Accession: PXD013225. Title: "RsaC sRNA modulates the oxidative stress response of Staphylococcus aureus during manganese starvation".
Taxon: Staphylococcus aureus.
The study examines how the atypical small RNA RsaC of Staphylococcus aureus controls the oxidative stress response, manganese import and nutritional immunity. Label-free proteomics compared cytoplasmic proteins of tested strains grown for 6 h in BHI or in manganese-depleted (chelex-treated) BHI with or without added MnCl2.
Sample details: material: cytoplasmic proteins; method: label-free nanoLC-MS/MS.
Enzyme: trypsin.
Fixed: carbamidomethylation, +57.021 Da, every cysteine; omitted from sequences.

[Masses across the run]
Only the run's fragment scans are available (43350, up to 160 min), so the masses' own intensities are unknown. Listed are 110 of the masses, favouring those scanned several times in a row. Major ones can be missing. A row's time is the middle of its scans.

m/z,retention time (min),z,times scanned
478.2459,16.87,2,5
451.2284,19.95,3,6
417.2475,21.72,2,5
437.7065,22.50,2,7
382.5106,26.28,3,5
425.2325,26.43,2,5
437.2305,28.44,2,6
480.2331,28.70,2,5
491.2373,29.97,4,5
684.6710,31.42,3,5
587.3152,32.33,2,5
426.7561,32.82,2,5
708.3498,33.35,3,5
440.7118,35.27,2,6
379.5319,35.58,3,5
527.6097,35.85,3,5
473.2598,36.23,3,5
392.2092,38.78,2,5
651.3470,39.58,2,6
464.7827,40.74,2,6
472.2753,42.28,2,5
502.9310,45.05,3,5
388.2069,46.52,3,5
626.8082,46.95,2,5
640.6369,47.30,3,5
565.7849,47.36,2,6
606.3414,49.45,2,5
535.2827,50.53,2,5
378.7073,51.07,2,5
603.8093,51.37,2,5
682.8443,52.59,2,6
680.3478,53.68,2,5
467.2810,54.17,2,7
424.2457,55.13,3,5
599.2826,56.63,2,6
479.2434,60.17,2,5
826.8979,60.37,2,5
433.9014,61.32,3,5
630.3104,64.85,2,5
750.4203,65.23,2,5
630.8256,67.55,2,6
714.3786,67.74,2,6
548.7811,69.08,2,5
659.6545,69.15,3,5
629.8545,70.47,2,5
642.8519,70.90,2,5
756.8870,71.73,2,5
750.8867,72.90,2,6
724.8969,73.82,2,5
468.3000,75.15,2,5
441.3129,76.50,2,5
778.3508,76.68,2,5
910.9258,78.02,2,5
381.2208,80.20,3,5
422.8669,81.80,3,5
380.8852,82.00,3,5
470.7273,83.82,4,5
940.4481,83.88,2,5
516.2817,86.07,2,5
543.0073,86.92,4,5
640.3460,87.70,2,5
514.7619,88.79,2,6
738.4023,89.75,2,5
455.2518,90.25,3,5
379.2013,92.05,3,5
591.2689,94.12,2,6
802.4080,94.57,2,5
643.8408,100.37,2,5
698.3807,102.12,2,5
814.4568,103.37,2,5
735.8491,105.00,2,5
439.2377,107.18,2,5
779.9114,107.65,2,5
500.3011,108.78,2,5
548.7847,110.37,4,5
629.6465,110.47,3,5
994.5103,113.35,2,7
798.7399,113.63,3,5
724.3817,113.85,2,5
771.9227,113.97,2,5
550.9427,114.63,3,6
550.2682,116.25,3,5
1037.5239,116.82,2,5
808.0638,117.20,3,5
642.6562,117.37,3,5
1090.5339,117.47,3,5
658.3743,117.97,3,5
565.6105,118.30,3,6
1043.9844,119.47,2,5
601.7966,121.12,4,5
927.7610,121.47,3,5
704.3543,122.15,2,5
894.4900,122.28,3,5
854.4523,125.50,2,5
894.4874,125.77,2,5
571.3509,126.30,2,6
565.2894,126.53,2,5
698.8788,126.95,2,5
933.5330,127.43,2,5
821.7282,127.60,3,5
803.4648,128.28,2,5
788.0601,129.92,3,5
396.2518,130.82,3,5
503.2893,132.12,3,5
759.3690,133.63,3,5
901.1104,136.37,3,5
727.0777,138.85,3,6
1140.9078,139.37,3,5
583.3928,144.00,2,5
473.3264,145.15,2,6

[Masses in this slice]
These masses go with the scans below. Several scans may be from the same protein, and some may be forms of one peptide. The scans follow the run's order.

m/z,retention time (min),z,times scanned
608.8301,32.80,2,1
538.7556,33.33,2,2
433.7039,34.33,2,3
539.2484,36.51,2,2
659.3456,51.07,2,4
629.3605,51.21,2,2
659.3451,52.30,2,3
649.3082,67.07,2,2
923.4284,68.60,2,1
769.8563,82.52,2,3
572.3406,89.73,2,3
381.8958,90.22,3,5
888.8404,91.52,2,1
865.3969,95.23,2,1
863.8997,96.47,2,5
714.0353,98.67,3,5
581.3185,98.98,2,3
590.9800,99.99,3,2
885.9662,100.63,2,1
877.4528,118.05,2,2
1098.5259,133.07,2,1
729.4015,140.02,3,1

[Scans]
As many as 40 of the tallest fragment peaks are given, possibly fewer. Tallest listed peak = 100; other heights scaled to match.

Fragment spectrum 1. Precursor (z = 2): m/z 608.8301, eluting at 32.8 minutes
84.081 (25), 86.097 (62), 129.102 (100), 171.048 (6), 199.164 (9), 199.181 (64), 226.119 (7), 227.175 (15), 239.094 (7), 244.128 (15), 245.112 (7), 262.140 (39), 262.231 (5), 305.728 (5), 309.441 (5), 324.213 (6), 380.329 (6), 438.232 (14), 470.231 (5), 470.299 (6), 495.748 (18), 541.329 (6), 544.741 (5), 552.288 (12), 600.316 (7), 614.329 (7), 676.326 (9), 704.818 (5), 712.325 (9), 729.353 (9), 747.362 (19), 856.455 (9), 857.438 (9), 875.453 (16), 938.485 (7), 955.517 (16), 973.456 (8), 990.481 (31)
Sequence: IIDKANSNVKD (confident, 99%)
Source protein: Pheromone autoinducer 2 transporter (SALFYP88_02069, A0A6N3DWB5)
Assignments: 262.140 y2, 676.326 y6, 747.362 y7, 875.453 y8, 438.232 y8^2, 990.481 y9, 495.748 y9^2, 552.288 y10^2, 227.175 b2, 470.299 b4, 541.329 b5, 856.455 b8, 955.517 b9, 244.128 y2-H2O, 245.112 y2-NH3, 729.353 y7-H2O, 857.438 y8-H2O, 973.456 y9-NH3, 938.485 b9-NH3, 199.181 a2, 600.316 precursor-NH3^2, 84.081 immonium K-NH3, 86.097 immonium L/I

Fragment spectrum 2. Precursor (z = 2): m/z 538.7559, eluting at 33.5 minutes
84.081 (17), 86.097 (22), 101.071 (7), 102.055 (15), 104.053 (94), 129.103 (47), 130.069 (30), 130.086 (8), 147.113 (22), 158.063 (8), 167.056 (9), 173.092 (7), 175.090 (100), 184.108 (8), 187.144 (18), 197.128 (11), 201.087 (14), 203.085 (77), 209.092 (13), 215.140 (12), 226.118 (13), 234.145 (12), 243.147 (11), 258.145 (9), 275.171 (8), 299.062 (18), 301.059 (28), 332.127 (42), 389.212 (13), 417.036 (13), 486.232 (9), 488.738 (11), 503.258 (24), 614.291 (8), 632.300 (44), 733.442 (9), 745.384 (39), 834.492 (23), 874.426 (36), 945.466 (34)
Sequence: MAELENNQK (confident, 99%)
Source protein: ATP-binding cassette domain-containing protein (GQX37_02270, A0A850FUN9)
Assignments: 147.113 y1, 275.171 y2, 389.212 y3, 503.258 y4, 632.300 y5, 745.384 y6, 874.426 y7, 945.466 y8, 203.085 b2, 332.127 b3, 129.103 y1-H2O, 130.086 y1-NH3, 258.145 y2-NH3, 486.232 y4-NH3, 614.291 y5-H2O, 175.090 a2, 173.092 internal-AE-CO, 201.087 internal-AE, 84.081 immonium K-NH3, 86.097 immonium L/I, 101.071 immonium Q, 102.055 immonium E, 104.053 immonium M

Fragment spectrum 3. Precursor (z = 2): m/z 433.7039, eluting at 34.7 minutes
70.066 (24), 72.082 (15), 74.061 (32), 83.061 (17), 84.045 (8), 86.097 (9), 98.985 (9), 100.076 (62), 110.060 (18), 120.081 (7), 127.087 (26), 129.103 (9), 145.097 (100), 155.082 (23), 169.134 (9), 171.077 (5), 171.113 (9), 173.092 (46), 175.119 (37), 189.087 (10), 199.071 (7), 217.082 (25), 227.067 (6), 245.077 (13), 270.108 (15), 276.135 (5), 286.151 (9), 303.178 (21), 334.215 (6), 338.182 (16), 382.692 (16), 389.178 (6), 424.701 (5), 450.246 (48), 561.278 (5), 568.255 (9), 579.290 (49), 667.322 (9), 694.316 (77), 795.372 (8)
Sequence: ATDEFQR (confident, 99%)
Source protein: Small ribosomal subunit protein bS6 (rpsF, P66595)
Assignments: 175.119 y1, 303.178 y2, 450.246 y3, 579.290 y4, 694.316 y5, 795.372 y6, 173.092 b2, 286.151 y2-NH3, 561.278 y4-H2O, 389.178 y6-H2O^2, 155.082 b2-H2O, 270.108 b3-H2O, 145.097 a2, 424.701 precursor-H2O^2, 189.087 internal-TD-CO, 199.071 internal-TD-H2O, 217.082 internal-TD, 227.067 internal-DE-H2O, 245.077 internal-DE, 276.135 internal-FQ, 74.061 immonium T, 84.045 immonium E-H2O, 120.081 immonium F

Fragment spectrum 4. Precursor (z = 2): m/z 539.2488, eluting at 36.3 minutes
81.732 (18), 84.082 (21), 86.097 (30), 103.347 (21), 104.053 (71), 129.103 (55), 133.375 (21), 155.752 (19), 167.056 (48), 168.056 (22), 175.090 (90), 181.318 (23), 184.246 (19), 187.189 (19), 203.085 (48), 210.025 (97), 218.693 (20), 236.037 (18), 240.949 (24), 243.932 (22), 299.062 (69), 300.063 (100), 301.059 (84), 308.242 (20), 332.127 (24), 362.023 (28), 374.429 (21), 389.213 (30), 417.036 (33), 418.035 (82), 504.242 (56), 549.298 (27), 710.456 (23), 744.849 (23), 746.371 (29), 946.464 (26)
Relative to scan 2, the neutral mass is about 0.99 Da heavier. The peaks in common include that scan's b2, b3 and y3. Moved by the same mass: that scan's y4 to 504.242, y6 to 746.371, y8 to 946.464.
Sequence: MAELEN[Deamidated]NQK (fairly confident, 95%)
Source protein: ATP-binding cassette domain-containing protein (GQX37_02270, A0A850FUN9)
Assignments: 389.213 y3, 504.242 y4, 746.371 y6, 946.464 y8, 203.085 b2, 332.127 b3, 129.103 y1-H2O, 175.090 a2, 84.082 immonium K-NH3, 86.097 immonium L/I, 104.053 immonium M

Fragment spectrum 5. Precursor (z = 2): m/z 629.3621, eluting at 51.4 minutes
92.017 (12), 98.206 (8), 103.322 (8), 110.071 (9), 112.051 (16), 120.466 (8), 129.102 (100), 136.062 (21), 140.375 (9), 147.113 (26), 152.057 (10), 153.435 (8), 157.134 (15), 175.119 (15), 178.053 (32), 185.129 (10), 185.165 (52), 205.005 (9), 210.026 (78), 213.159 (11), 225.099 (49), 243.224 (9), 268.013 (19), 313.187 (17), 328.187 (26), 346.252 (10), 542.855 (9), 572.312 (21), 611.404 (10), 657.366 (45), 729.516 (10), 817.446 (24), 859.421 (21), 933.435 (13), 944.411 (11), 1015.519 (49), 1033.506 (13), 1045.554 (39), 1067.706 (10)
Sequence: VIDLNKQGGVSK (leaning, 65%)
Source protein: ATP-binding cassette domain-containing protein (GQX37_02270, A0A850FUN9), if the peptide is right
Assignments: 147.113 y1, 817.446 y8, 1045.554 y10, 213.159 b2, 328.187 b3, 129.102 y1-H2O, 185.165 a2

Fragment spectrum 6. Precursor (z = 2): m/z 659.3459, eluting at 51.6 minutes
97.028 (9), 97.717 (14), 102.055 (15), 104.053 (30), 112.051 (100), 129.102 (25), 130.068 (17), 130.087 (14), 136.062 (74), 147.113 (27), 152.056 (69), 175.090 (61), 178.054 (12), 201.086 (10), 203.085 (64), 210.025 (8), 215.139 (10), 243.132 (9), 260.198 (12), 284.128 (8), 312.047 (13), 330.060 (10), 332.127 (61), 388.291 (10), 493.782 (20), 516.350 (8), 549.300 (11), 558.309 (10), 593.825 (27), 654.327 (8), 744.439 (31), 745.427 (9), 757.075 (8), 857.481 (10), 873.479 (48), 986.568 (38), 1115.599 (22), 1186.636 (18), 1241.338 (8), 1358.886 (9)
Against scan 2, the neutral mass is about 241.18 Da heavier. Recurring here: that scan's b2, b3 and y1. Shifted by that mass: scan 2's y2 to 516.350 (y4 here), y4 to 744.439 (y6 here), y5 to 873.479 (y7 here), y6 to 986.568 (y8 here), y7 to 1115.599 (y9 here).
Sequence: MAELENNQKIK (confident, 99%)
Source protein: ATP-binding cassette domain-containing protein (GQX37_02270, A0A850FUN9)
Assignments: 147.113 y1, 260.198 y2, 388.291 y3, 516.350 y4, 744.439 y6, 873.479 y7, 986.568 y8, 493.782 y8^2, 1115.599 y9, 558.309 y9^2, 1186.636 y10, 593.825 y10^2, 203.085 b2, 332.127 b3, 129.102 y1-H2O, 130.087 y1-NH3, 549.300 y9-H2O^2, 175.090 a2, 201.086 internal-AE, 215.139 internal-EL-CO, 243.132 internal-EL, 102.055 immonium E, 104.053 immonium M

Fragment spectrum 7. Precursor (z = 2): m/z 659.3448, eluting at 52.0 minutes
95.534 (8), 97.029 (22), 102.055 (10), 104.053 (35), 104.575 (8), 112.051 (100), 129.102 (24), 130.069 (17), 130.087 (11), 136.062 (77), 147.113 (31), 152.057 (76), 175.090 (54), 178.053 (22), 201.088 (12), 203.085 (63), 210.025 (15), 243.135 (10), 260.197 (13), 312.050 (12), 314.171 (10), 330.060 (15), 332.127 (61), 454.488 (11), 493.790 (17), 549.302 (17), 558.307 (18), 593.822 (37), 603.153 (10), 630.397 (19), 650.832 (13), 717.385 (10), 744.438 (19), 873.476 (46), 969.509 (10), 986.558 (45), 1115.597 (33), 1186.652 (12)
The same precursor as scan 6 and at about the same time. Recurring here: that scan's y6, y7, y8, y8^2, y9, y9^2, y10 and y10^2.
Sequence: MAELENNQKIK (confident, 99%)
Source protein: ATP-binding cassette domain-containing protein (GQX37_02270, A0A850FUN9)
Assignments: 147.113 y1, 260.197 y2, 630.397 y5, 744.438 y6, 873.476 y7, 986.558 y8, 493.790 y8^2, 1115.597 y9, 558.307 y9^2, 1186.652 y10, 593.822 y10^2, 203.085 b2, 332.127 b3, 129.102 y1-H2O, 130.087 y1-NH3, 549.302 y9-H2O^2, 175.090 a2, 650.832 precursor-NH3^2, 201.088 internal-AE, 243.135 internal-EL, 314.171 internal-AEL, 102.055 immonium E, 104.053 immonium M

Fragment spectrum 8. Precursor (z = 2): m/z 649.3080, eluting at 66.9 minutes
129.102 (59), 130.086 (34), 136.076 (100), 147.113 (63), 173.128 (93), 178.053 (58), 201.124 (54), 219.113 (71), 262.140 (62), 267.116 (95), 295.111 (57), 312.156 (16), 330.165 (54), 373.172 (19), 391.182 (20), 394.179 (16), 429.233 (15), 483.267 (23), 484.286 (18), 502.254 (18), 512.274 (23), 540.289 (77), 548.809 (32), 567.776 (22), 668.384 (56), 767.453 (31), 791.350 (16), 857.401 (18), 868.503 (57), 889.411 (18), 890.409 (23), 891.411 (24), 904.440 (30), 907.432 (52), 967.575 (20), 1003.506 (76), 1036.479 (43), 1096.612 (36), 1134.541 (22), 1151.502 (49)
Sequence: YMVIREDEDK (confident, 99%)
Source protein: Small ribosomal subunit protein bS6 (rpsF, P66595)
Assignments: 147.113 y1, 262.140 y2, 391.182 y3, 791.350 y6, 904.440 y7, 1003.506 y8, 502.254 y8^2, 1134.541 y9, 567.776 y9^2, 295.111 b2, 394.179 b3, 907.432 b7, 1036.479 b8, 1151.502 b9, 129.102 y1-H2O, 130.086 y1-NH3, 373.172 y3-H2O, 890.409 b7-NH3, 267.116 a2, 136.076 immonium Y, 891.411 b7-NH3+i
Probably co-isolated: TVEVTVKGPGPGR, charge 2, m/z 648.87; its peaks: 201.124 b2, 330.165 b3, 429.233 b4, 483.267 y5, 540.289 y6, 668.384 y7, 767.453 y8, 868.503 y9, 967.575 y10, 1096.612 y11

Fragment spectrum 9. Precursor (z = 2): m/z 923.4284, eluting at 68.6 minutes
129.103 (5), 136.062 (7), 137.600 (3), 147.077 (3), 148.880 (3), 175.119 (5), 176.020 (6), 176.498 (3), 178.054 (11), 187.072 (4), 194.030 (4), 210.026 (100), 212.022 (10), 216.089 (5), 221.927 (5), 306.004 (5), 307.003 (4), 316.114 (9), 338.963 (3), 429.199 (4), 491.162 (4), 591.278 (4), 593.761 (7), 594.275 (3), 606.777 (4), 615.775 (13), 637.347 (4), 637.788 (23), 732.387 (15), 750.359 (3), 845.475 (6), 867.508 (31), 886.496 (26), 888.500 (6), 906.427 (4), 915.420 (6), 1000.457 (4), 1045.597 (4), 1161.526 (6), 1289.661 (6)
Sequence: no peptide assigned

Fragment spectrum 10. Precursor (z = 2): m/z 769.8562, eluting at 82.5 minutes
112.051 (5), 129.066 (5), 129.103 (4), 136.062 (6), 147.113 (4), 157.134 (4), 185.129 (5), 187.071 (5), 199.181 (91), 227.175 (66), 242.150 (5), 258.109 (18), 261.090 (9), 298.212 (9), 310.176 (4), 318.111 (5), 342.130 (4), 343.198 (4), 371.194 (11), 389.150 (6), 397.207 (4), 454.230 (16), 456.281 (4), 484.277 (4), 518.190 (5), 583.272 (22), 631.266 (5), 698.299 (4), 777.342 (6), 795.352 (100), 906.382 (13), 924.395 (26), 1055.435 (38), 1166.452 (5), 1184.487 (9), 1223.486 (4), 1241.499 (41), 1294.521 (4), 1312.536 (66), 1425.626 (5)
Sequence: ILAGEMEPDEGSYK (confident, 99%)
Source protein: ATP-binding cassette domain-containing protein (GQX37_02270, A0A850FUN9)
Assignments: 147.113 y1, 310.176 y2, 397.207 y3, 454.230 y4, 583.272 y5, 698.299 y6, 795.352 y7, 924.395 y8, 1055.435 y9, 1184.487 y10, 1241.499 y11, 1312.536 y12, 1425.626 y13, 227.175 b2, 298.212 b3, 484.277 b5, 129.103 y1-H2O, 777.342 y7-H2O, 906.382 y8-H2O, 1223.486 y11-H2O, 1294.521 y12-H2O, 199.181 a2, 456.281 a5, 129.066 internal-AG, 157.134 internal-LA-CO, 185.129 internal-LA, 187.071 internal-GE, 242.150 internal-LAG, 258.109 internal-AGE, 261.090 internal-EM, 318.111 internal-GEM, 342.130 internal-EPD, 371.194 internal-LAGE, 389.150 internal-AGEM

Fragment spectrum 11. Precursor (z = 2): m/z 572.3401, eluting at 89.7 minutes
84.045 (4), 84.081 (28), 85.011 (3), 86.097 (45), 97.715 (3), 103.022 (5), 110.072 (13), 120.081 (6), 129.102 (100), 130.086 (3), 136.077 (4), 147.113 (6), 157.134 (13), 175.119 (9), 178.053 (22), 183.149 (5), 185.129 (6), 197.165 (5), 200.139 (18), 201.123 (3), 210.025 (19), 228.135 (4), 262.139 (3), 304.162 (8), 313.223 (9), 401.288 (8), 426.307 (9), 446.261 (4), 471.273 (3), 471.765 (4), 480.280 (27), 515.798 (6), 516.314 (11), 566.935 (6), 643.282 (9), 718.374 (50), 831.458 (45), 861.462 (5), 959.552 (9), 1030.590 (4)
Sequence: LAKISDDIIR (confident, 99%)
Source protein: Small ribosomal subunit protein bS6 (rpsF, P66595)
Assignments: 175.119 y1, 401.288 y3, 516.314 y4, 718.374 y6, 831.458 y7, 959.552 y8, 480.280 y8^2, 1030.590 y9, 515.798 y9^2, 185.129 b2, 313.223 b3, 426.307 b4, 471.273 y8-H2O^2, 471.765 y8-NH3^2, 157.134 a2, 200.139 internal-AK, 201.123 internal-IS, 84.081 immonium K-NH3, 86.097 immonium L/I

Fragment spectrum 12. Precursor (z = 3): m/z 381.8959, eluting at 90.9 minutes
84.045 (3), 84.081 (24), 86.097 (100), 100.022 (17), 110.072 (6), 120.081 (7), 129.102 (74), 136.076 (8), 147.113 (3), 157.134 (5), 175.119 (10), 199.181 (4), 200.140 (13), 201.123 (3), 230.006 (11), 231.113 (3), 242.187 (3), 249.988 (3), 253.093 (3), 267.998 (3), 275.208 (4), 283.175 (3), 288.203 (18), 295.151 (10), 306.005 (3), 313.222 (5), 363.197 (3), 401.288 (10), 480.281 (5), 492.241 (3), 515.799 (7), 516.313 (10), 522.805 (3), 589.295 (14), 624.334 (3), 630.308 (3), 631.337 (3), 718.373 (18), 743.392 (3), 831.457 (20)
Same neutral mass as scan 11, in a different charge state. The peaks in common include that scan's b3, y1, y3, y4, y6, y7, y8^2 and y9^2.
Sequence: LAKISDDIIR (confident, 99%)
Source protein: Small ribosomal subunit protein bS6 (rpsF, P66595)
Assignments: 175.119 y1, 288.203 y2, 401.288 y3, 516.313 y4, 631.337 y5, 718.373 y6, 831.457 y7, 480.281 y8^2, 515.799 y9^2, 313.222 b3, 743.392 b7, 363.197 b7-H2O^2, 157.134 a2, 200.140 internal-AK, 201.123 internal-IS, 242.187 internal-KI, 84.081 immonium K-NH3, 86.097 immonium L/I

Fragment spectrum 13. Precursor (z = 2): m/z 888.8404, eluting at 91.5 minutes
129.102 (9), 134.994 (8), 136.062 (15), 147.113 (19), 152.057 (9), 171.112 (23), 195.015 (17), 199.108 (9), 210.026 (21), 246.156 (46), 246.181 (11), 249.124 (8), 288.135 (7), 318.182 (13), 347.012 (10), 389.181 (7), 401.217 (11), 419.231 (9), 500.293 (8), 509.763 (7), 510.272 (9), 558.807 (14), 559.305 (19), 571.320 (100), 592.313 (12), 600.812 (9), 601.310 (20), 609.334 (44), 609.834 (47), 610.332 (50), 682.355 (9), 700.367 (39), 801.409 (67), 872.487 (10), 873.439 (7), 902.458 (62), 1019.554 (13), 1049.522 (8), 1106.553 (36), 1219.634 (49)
Sequence: not identified

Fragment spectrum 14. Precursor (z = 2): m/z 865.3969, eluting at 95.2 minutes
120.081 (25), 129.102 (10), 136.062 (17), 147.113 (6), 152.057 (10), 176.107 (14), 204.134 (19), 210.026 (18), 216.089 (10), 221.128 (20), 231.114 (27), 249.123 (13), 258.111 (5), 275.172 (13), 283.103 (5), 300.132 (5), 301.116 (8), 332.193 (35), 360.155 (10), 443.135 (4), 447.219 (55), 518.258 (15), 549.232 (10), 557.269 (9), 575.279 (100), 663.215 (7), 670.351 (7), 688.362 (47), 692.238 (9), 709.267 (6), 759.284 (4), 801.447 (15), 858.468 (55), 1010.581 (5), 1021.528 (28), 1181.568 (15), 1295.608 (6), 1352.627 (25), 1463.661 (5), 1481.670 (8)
Sequence: FTEGNCYGLIGAN[Deamidated]GAGK (confident, 99%)
Source protein: ATP-binding cassette domain-containing protein (GQX37_02270, A0A850FUN9)
Assignments: 147.113 y1, 204.134 y2, 275.172 y3, 332.193 y4, 447.219 y5, 518.258 y6, 575.279 y7, 688.362 y8, 801.447 y9, 858.468 y10, 1021.528 y11, 1181.568 y12, 1295.608 y13, 1352.627 y14, 1481.670 y15, 249.123 b2, 549.232 b5, 709.267 b6, 129.102 y1-H2O, 1463.661 y15-H2O, 231.114 b2-H2O, 360.155 b3-H2O, 692.238 b6-NH3, 221.128 a2, 283.103 internal-EGN-H2O, 301.116 internal-EGN, 120.081 immonium F

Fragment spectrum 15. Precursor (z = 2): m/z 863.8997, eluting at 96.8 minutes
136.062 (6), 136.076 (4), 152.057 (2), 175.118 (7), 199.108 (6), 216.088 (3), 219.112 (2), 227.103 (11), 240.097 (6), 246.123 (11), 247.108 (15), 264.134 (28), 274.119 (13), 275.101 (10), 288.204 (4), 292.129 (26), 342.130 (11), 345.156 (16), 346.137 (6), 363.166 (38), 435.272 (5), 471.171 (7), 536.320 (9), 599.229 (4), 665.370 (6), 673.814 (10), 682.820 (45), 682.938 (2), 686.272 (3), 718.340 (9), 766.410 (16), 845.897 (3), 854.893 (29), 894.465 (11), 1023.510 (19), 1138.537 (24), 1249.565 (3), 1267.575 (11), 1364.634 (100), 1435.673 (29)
Sequence: QYAPEDEQTETFLR (confident, 99%)
Source protein: ATP-binding cassette domain-containing protein (GQX37_02270, A0A850FUN9)
Assignments: 175.118 y1, 288.204 y2, 435.272 y3, 536.320 y4, 665.370 y5, 766.410 y6, 894.465 y7, 1023.510 y8, 1138.537 y9, 1267.575 y10, 1364.634 y11, 682.820 y11^2, 1435.673 y12, 718.340 y12^2, 292.129 b2, 363.166 b3, 1249.565 y10-H2O, 673.814 y11-H2O^2, 274.119 b2-H2O, 275.101 b2-NH3, 345.156 b3-H2O, 346.137 b3-NH3, 686.272 b6-H2O, 264.134 a2, 854.893 precursor-H2O^2, 199.108 internal-PE-CO, 227.103 internal-PE, 342.130 internal-PED, 471.171 internal-PEDE, 599.229 internal-PEDEQ, 136.076 immonium Y

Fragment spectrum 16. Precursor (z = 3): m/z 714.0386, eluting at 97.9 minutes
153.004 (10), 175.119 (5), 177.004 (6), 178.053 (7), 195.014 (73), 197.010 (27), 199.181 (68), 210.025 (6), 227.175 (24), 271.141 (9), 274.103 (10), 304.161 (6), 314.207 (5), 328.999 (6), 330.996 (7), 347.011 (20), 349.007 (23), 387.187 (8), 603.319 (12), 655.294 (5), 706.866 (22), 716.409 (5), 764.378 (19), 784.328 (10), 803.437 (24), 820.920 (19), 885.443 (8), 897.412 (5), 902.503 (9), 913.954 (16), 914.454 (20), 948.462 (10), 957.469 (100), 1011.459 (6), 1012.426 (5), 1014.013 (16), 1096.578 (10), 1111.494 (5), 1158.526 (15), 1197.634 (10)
Sequence: ILSGELDSQTGHVSLGKNER (confident, 99%)
Source protein: ATP-binding cassette domain-containing protein (GQX37_02270, A0A850FUN9)
Assignments: 175.119 y1, 304.161 y2, 603.319 y5, 716.409 y6, 803.437 y7, 902.503 y8, 1096.578 y10, 1197.634 y11, 706.866 y13^2, 764.378 y14^2, 820.920 y15^2, 885.443 y16^2, 913.954 y17^2, 957.469 y18^2, 1014.013 y19^2, 227.175 b2, 314.207 b3, 948.462 y18-H2O^2, 199.181 a2, 274.103 internal-SGE, 387.187 internal-LSGE, 914.454 y17^2+i

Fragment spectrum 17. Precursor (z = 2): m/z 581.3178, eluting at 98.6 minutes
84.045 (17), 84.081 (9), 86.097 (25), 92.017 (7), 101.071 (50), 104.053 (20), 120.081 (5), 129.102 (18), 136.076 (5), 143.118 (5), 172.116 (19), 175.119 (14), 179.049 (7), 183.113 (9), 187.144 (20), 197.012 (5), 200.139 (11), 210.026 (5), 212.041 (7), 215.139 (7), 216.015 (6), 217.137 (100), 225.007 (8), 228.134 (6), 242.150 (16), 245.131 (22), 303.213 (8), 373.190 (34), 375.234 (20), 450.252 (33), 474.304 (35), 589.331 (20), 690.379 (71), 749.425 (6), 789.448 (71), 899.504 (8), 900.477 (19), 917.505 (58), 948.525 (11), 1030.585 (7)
Sequence: MLQVTDVSLR (confident, 99%)
Source protein: ATP-binding cassette domain-containing protein (GQX37_02270, A0A850FUN9)
Assignments: 175.119 y1, 375.234 y3, 474.304 y4, 589.331 y5, 690.379 y6, 789.448 y7, 917.505 y8, 1030.585 y9, 245.131 b2, 373.190 b3, 900.477 y8-NH3, 450.252 y8-H2O^2, 217.137 a2, 200.139 internal-QV-CO, 228.134 internal-QV, 242.150 internal-LQ, 84.045 immonium Q-NH3, 86.097 immonium L/I, 101.071 immonium Q, 104.053 immonium M

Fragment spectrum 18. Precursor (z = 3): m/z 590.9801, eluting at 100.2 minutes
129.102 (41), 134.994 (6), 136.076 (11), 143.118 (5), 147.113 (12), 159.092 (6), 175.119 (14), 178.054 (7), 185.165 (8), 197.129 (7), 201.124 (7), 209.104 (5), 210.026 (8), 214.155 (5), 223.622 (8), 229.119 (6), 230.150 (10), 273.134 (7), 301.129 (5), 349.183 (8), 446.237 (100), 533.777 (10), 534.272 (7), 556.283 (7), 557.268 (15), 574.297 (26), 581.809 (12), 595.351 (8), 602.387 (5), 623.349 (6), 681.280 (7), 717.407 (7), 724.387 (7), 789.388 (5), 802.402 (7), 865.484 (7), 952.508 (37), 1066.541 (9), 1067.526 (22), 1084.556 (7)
Sequence: QLEKIELDDIQPSSR (fairly confident, 90%)
Source protein: ATP-binding cassette domain-containing protein (GQX37_02270, A0A850FUN9)
Assignments: 175.119 y1, 349.183 y3, 446.237 y4, 223.622 y4^2, 574.297 y5, 802.402 y7, 1084.556 b9, 556.283 y5-H2O, 557.268 y5-NH3, 595.351 b5-NH3, 724.387 b6-NH3, 952.508 b8-NH3, 1066.541 b9-H2O, 1067.526 b9-NH3, 533.777 b9-H2O^2, 534.272 b9-NH3^2, 214.155 a2, 201.124 internal-LD-CO, 229.119 internal-LD

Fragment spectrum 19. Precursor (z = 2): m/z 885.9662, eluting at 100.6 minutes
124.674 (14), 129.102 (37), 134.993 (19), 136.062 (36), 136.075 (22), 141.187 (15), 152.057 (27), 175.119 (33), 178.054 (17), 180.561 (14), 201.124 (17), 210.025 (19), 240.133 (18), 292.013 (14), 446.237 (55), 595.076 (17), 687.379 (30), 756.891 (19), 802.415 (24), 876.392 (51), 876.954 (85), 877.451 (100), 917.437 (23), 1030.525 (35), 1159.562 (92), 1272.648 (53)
The same neutral mass as scan 18, in a different charge state and at about the same time. The peaks in common include scan 18's y1, y4 and y7.
Sequence: QLEKIELDDIQPSSR (confident, 99%)
Source protein: ATP-binding cassette domain-containing protein (GQX37_02270, A0A850FUN9)
Assignments: 175.119 y1, 446.237 y4, 687.379 y6, 802.415 y7, 917.437 y8, 1030.525 y9, 1159.562 y10, 1272.648 y11, 756.891 y13-NH3^2, 876.954 precursor-H2O^2, 877.451 precursor-NH3^2

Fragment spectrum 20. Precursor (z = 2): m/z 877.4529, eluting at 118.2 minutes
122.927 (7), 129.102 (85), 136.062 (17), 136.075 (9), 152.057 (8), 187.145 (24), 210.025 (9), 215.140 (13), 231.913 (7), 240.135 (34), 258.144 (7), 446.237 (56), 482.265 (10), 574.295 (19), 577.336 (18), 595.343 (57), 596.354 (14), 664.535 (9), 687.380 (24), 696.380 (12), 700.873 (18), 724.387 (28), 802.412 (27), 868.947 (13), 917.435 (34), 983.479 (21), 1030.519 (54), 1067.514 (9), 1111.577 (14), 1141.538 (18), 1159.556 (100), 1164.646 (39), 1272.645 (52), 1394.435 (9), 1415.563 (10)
Compared with scan 19, the neutral mass is about 17.03 Da lighter. Shared peaks include scan 19's y4, y6, y7, y8, y9, y10 and y11.
Sequence: [Gln->pyro-Glu]-QLEKIELDDIQPSSR (confident, 99%)
Source protein: ATP-binding cassette domain-containing protein (GQX37_02270, A0A850FUN9)
Assignments: 446.237 y4, 574.295 y5, 687.380 y6, 802.412 y7, 917.435 y8, 1030.519 y9, 1159.556 y10, 1272.645 y11, 700.873 y12^2, 482.265 b4, 595.343 b5, 724.387 b6, 1067.514 b9, 1141.538 y10-H2O, 577.336 b5-H2O, 868.947 precursor-NH3^2, 240.135 internal-EK-H2O, 258.144 internal-EK

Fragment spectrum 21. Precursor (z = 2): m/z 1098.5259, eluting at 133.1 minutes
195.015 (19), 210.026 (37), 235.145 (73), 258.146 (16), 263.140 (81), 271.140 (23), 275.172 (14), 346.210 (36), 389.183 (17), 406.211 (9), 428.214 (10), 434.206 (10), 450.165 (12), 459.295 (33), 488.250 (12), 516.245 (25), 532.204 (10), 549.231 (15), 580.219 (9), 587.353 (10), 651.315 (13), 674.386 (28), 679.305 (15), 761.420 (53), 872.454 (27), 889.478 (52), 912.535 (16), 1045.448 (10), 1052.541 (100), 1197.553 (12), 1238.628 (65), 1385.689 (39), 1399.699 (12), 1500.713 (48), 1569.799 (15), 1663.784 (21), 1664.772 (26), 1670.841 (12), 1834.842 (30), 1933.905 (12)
Sequence: VYVGNYDFWYQSSQLAQK (confident, 99%)
Source protein: ATP-binding cassette domain-containing protein (GQX37_02270, A0A850FUN9)
Assignments: 275.172 y2, 346.210 y3, 459.295 y4, 587.353 y5, 674.386 y6, 761.420 y7, 889.478 y8, 1052.541 y9, 1238.628 y10, 1385.689 y11, 1500.713 y12, 1663.784 y13, 1834.842 y15, 1933.905 y16, 263.140 b2, 258.146 y2-NH3, 872.454 y8-NH3, 516.245 b5-NH3, 679.305 b6-NH3, 235.145 a2, 271.140 internal-VGN, 434.206 internal-YVGN, 450.165 internal-GNYD
Probably co-isolated: AIQDVTGLEENDPVIQAWAK, charge 2, m/z 1099.07; its peaks: 428.214 b4, 912.535 y8, 1399.699 y12, 1569.799 y14, 1670.841 y15

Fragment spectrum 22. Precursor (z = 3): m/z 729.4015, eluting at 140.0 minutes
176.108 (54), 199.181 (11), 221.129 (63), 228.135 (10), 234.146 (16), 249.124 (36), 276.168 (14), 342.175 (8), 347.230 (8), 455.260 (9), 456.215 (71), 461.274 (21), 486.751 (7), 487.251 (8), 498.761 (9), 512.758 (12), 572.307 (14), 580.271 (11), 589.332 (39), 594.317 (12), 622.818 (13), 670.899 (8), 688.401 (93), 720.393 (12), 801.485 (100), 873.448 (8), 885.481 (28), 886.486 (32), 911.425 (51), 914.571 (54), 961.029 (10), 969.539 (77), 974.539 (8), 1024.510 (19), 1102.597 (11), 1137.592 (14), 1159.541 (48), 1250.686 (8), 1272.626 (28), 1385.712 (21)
Sequence: FTPEREIGNDLLIVQNLSK (confident, 99%)
Source protein: ATP-binding cassette domain-containing protein (GQX37_02270, A0A850FUN9)
Assignments: 234.146 y2, 347.230 y3, 461.274 y4, 589.332 y5, 688.401 y6, 801.485 y7, 914.571 y8, 969.539 y17^2, 249.124 b2, 873.448 b7, 1159.541 b10, 580.271 b10^2, 1272.626 b11, 1385.712 b12, 572.307 y5-NH3, 961.029 y17-NH3^2, 221.129 a2, 228.135 internal-VQ, 455.260 internal-IVQN

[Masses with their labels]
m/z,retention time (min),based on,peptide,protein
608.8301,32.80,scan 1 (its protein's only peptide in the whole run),IIDKANSNVKD,Pheromone autoinducer 2 transporter (A0A6N3DWB5) (rests on one peptide)
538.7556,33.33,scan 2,MAELENNQK,ATP-binding cassette domain-containing protein (A0A850FUN9)
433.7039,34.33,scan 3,ATDEFQR,rpsF
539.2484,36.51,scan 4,MAELEN[Deamidated]NQK,ATP-binding cassette domain-containing protein (A0A850FUN9)
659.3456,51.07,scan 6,MAELENNQKIK,ATP-binding cassette domain-containing protein (A0A850FUN9)
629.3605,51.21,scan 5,VIDLNKQGGVSK (uncertain),"ATP-binding cassette domain-containing protein (A0A850FUN9), if the peptide is right"
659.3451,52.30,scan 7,MAELENNQKIK,ATP-binding cassette domain-containing protein (A0A850FUN9)
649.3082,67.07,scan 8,YMVIREDEDK,rpsF
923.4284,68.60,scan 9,no label,-
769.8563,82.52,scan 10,ILAGEMEPDEGSYK,ATP-binding cassette domain-containing protein (A0A850FUN9)
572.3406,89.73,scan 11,LAKISDDIIR,rpsF
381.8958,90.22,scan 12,LAKISDDIIR,rpsF
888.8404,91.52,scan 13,no label,-
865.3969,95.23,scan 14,FTEGNCYGLIGAN[Deamidated]GAGK,ATP-binding cassette domain-containing protein (A0A850FUN9)
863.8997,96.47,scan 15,QYAPEDEQTETFLR,ATP-binding cassette domain-containing protein (A0A850FUN9)
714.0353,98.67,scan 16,ILSGELDSQTGHVSLGKNER,ATP-binding cassette domain-containing protein (A0A850FUN9)
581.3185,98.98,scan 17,MLQVTDVSLR,ATP-binding cassette domain-containing protein (A0A850FUN9)
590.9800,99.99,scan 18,QLEKIELDDIQPSSR,ATP-binding cassette domain-containing protein (A0A850FUN9)
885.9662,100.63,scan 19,QLEKIELDDIQPSSR,ATP-binding cassette domain-containing protein (A0A850FUN9)
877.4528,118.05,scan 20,[Gln->pyro-Glu]-QLEKIELDDIQPSSR,ATP-binding cassette domain-containing protein (A0A850FUN9)
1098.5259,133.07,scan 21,VYVGNYDFWYQSSQLAQK,ATP-binding cassette domain-containing protein (A0A850FUN9)
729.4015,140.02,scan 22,FTPEREIGNDLLIVQNLSK,ATP-binding cassette domain-containing protein (A0A850FUN9)

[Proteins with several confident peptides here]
- Scans 2, 4, 6, 7, 10, 14, 15, 16, 17, 18, 19, 20, 21 and 22: 10 peptides of ATP-binding cassette domain-containing protein (GQX37_02270, A0A850FUN9). These scans cover residues 1-10, 24-40, 46-65, 153-163, 232-249, 288-302, 309-327, 364-377 and 408-421 of its 533 residues. Scan 5 may belong here too.
- Scans 3, 8, 11 and 12: 3 peptides of Small ribosomal subunit protein bS6 (rpsF, P66595). These scans cover residues 72-98 of its 98 residues.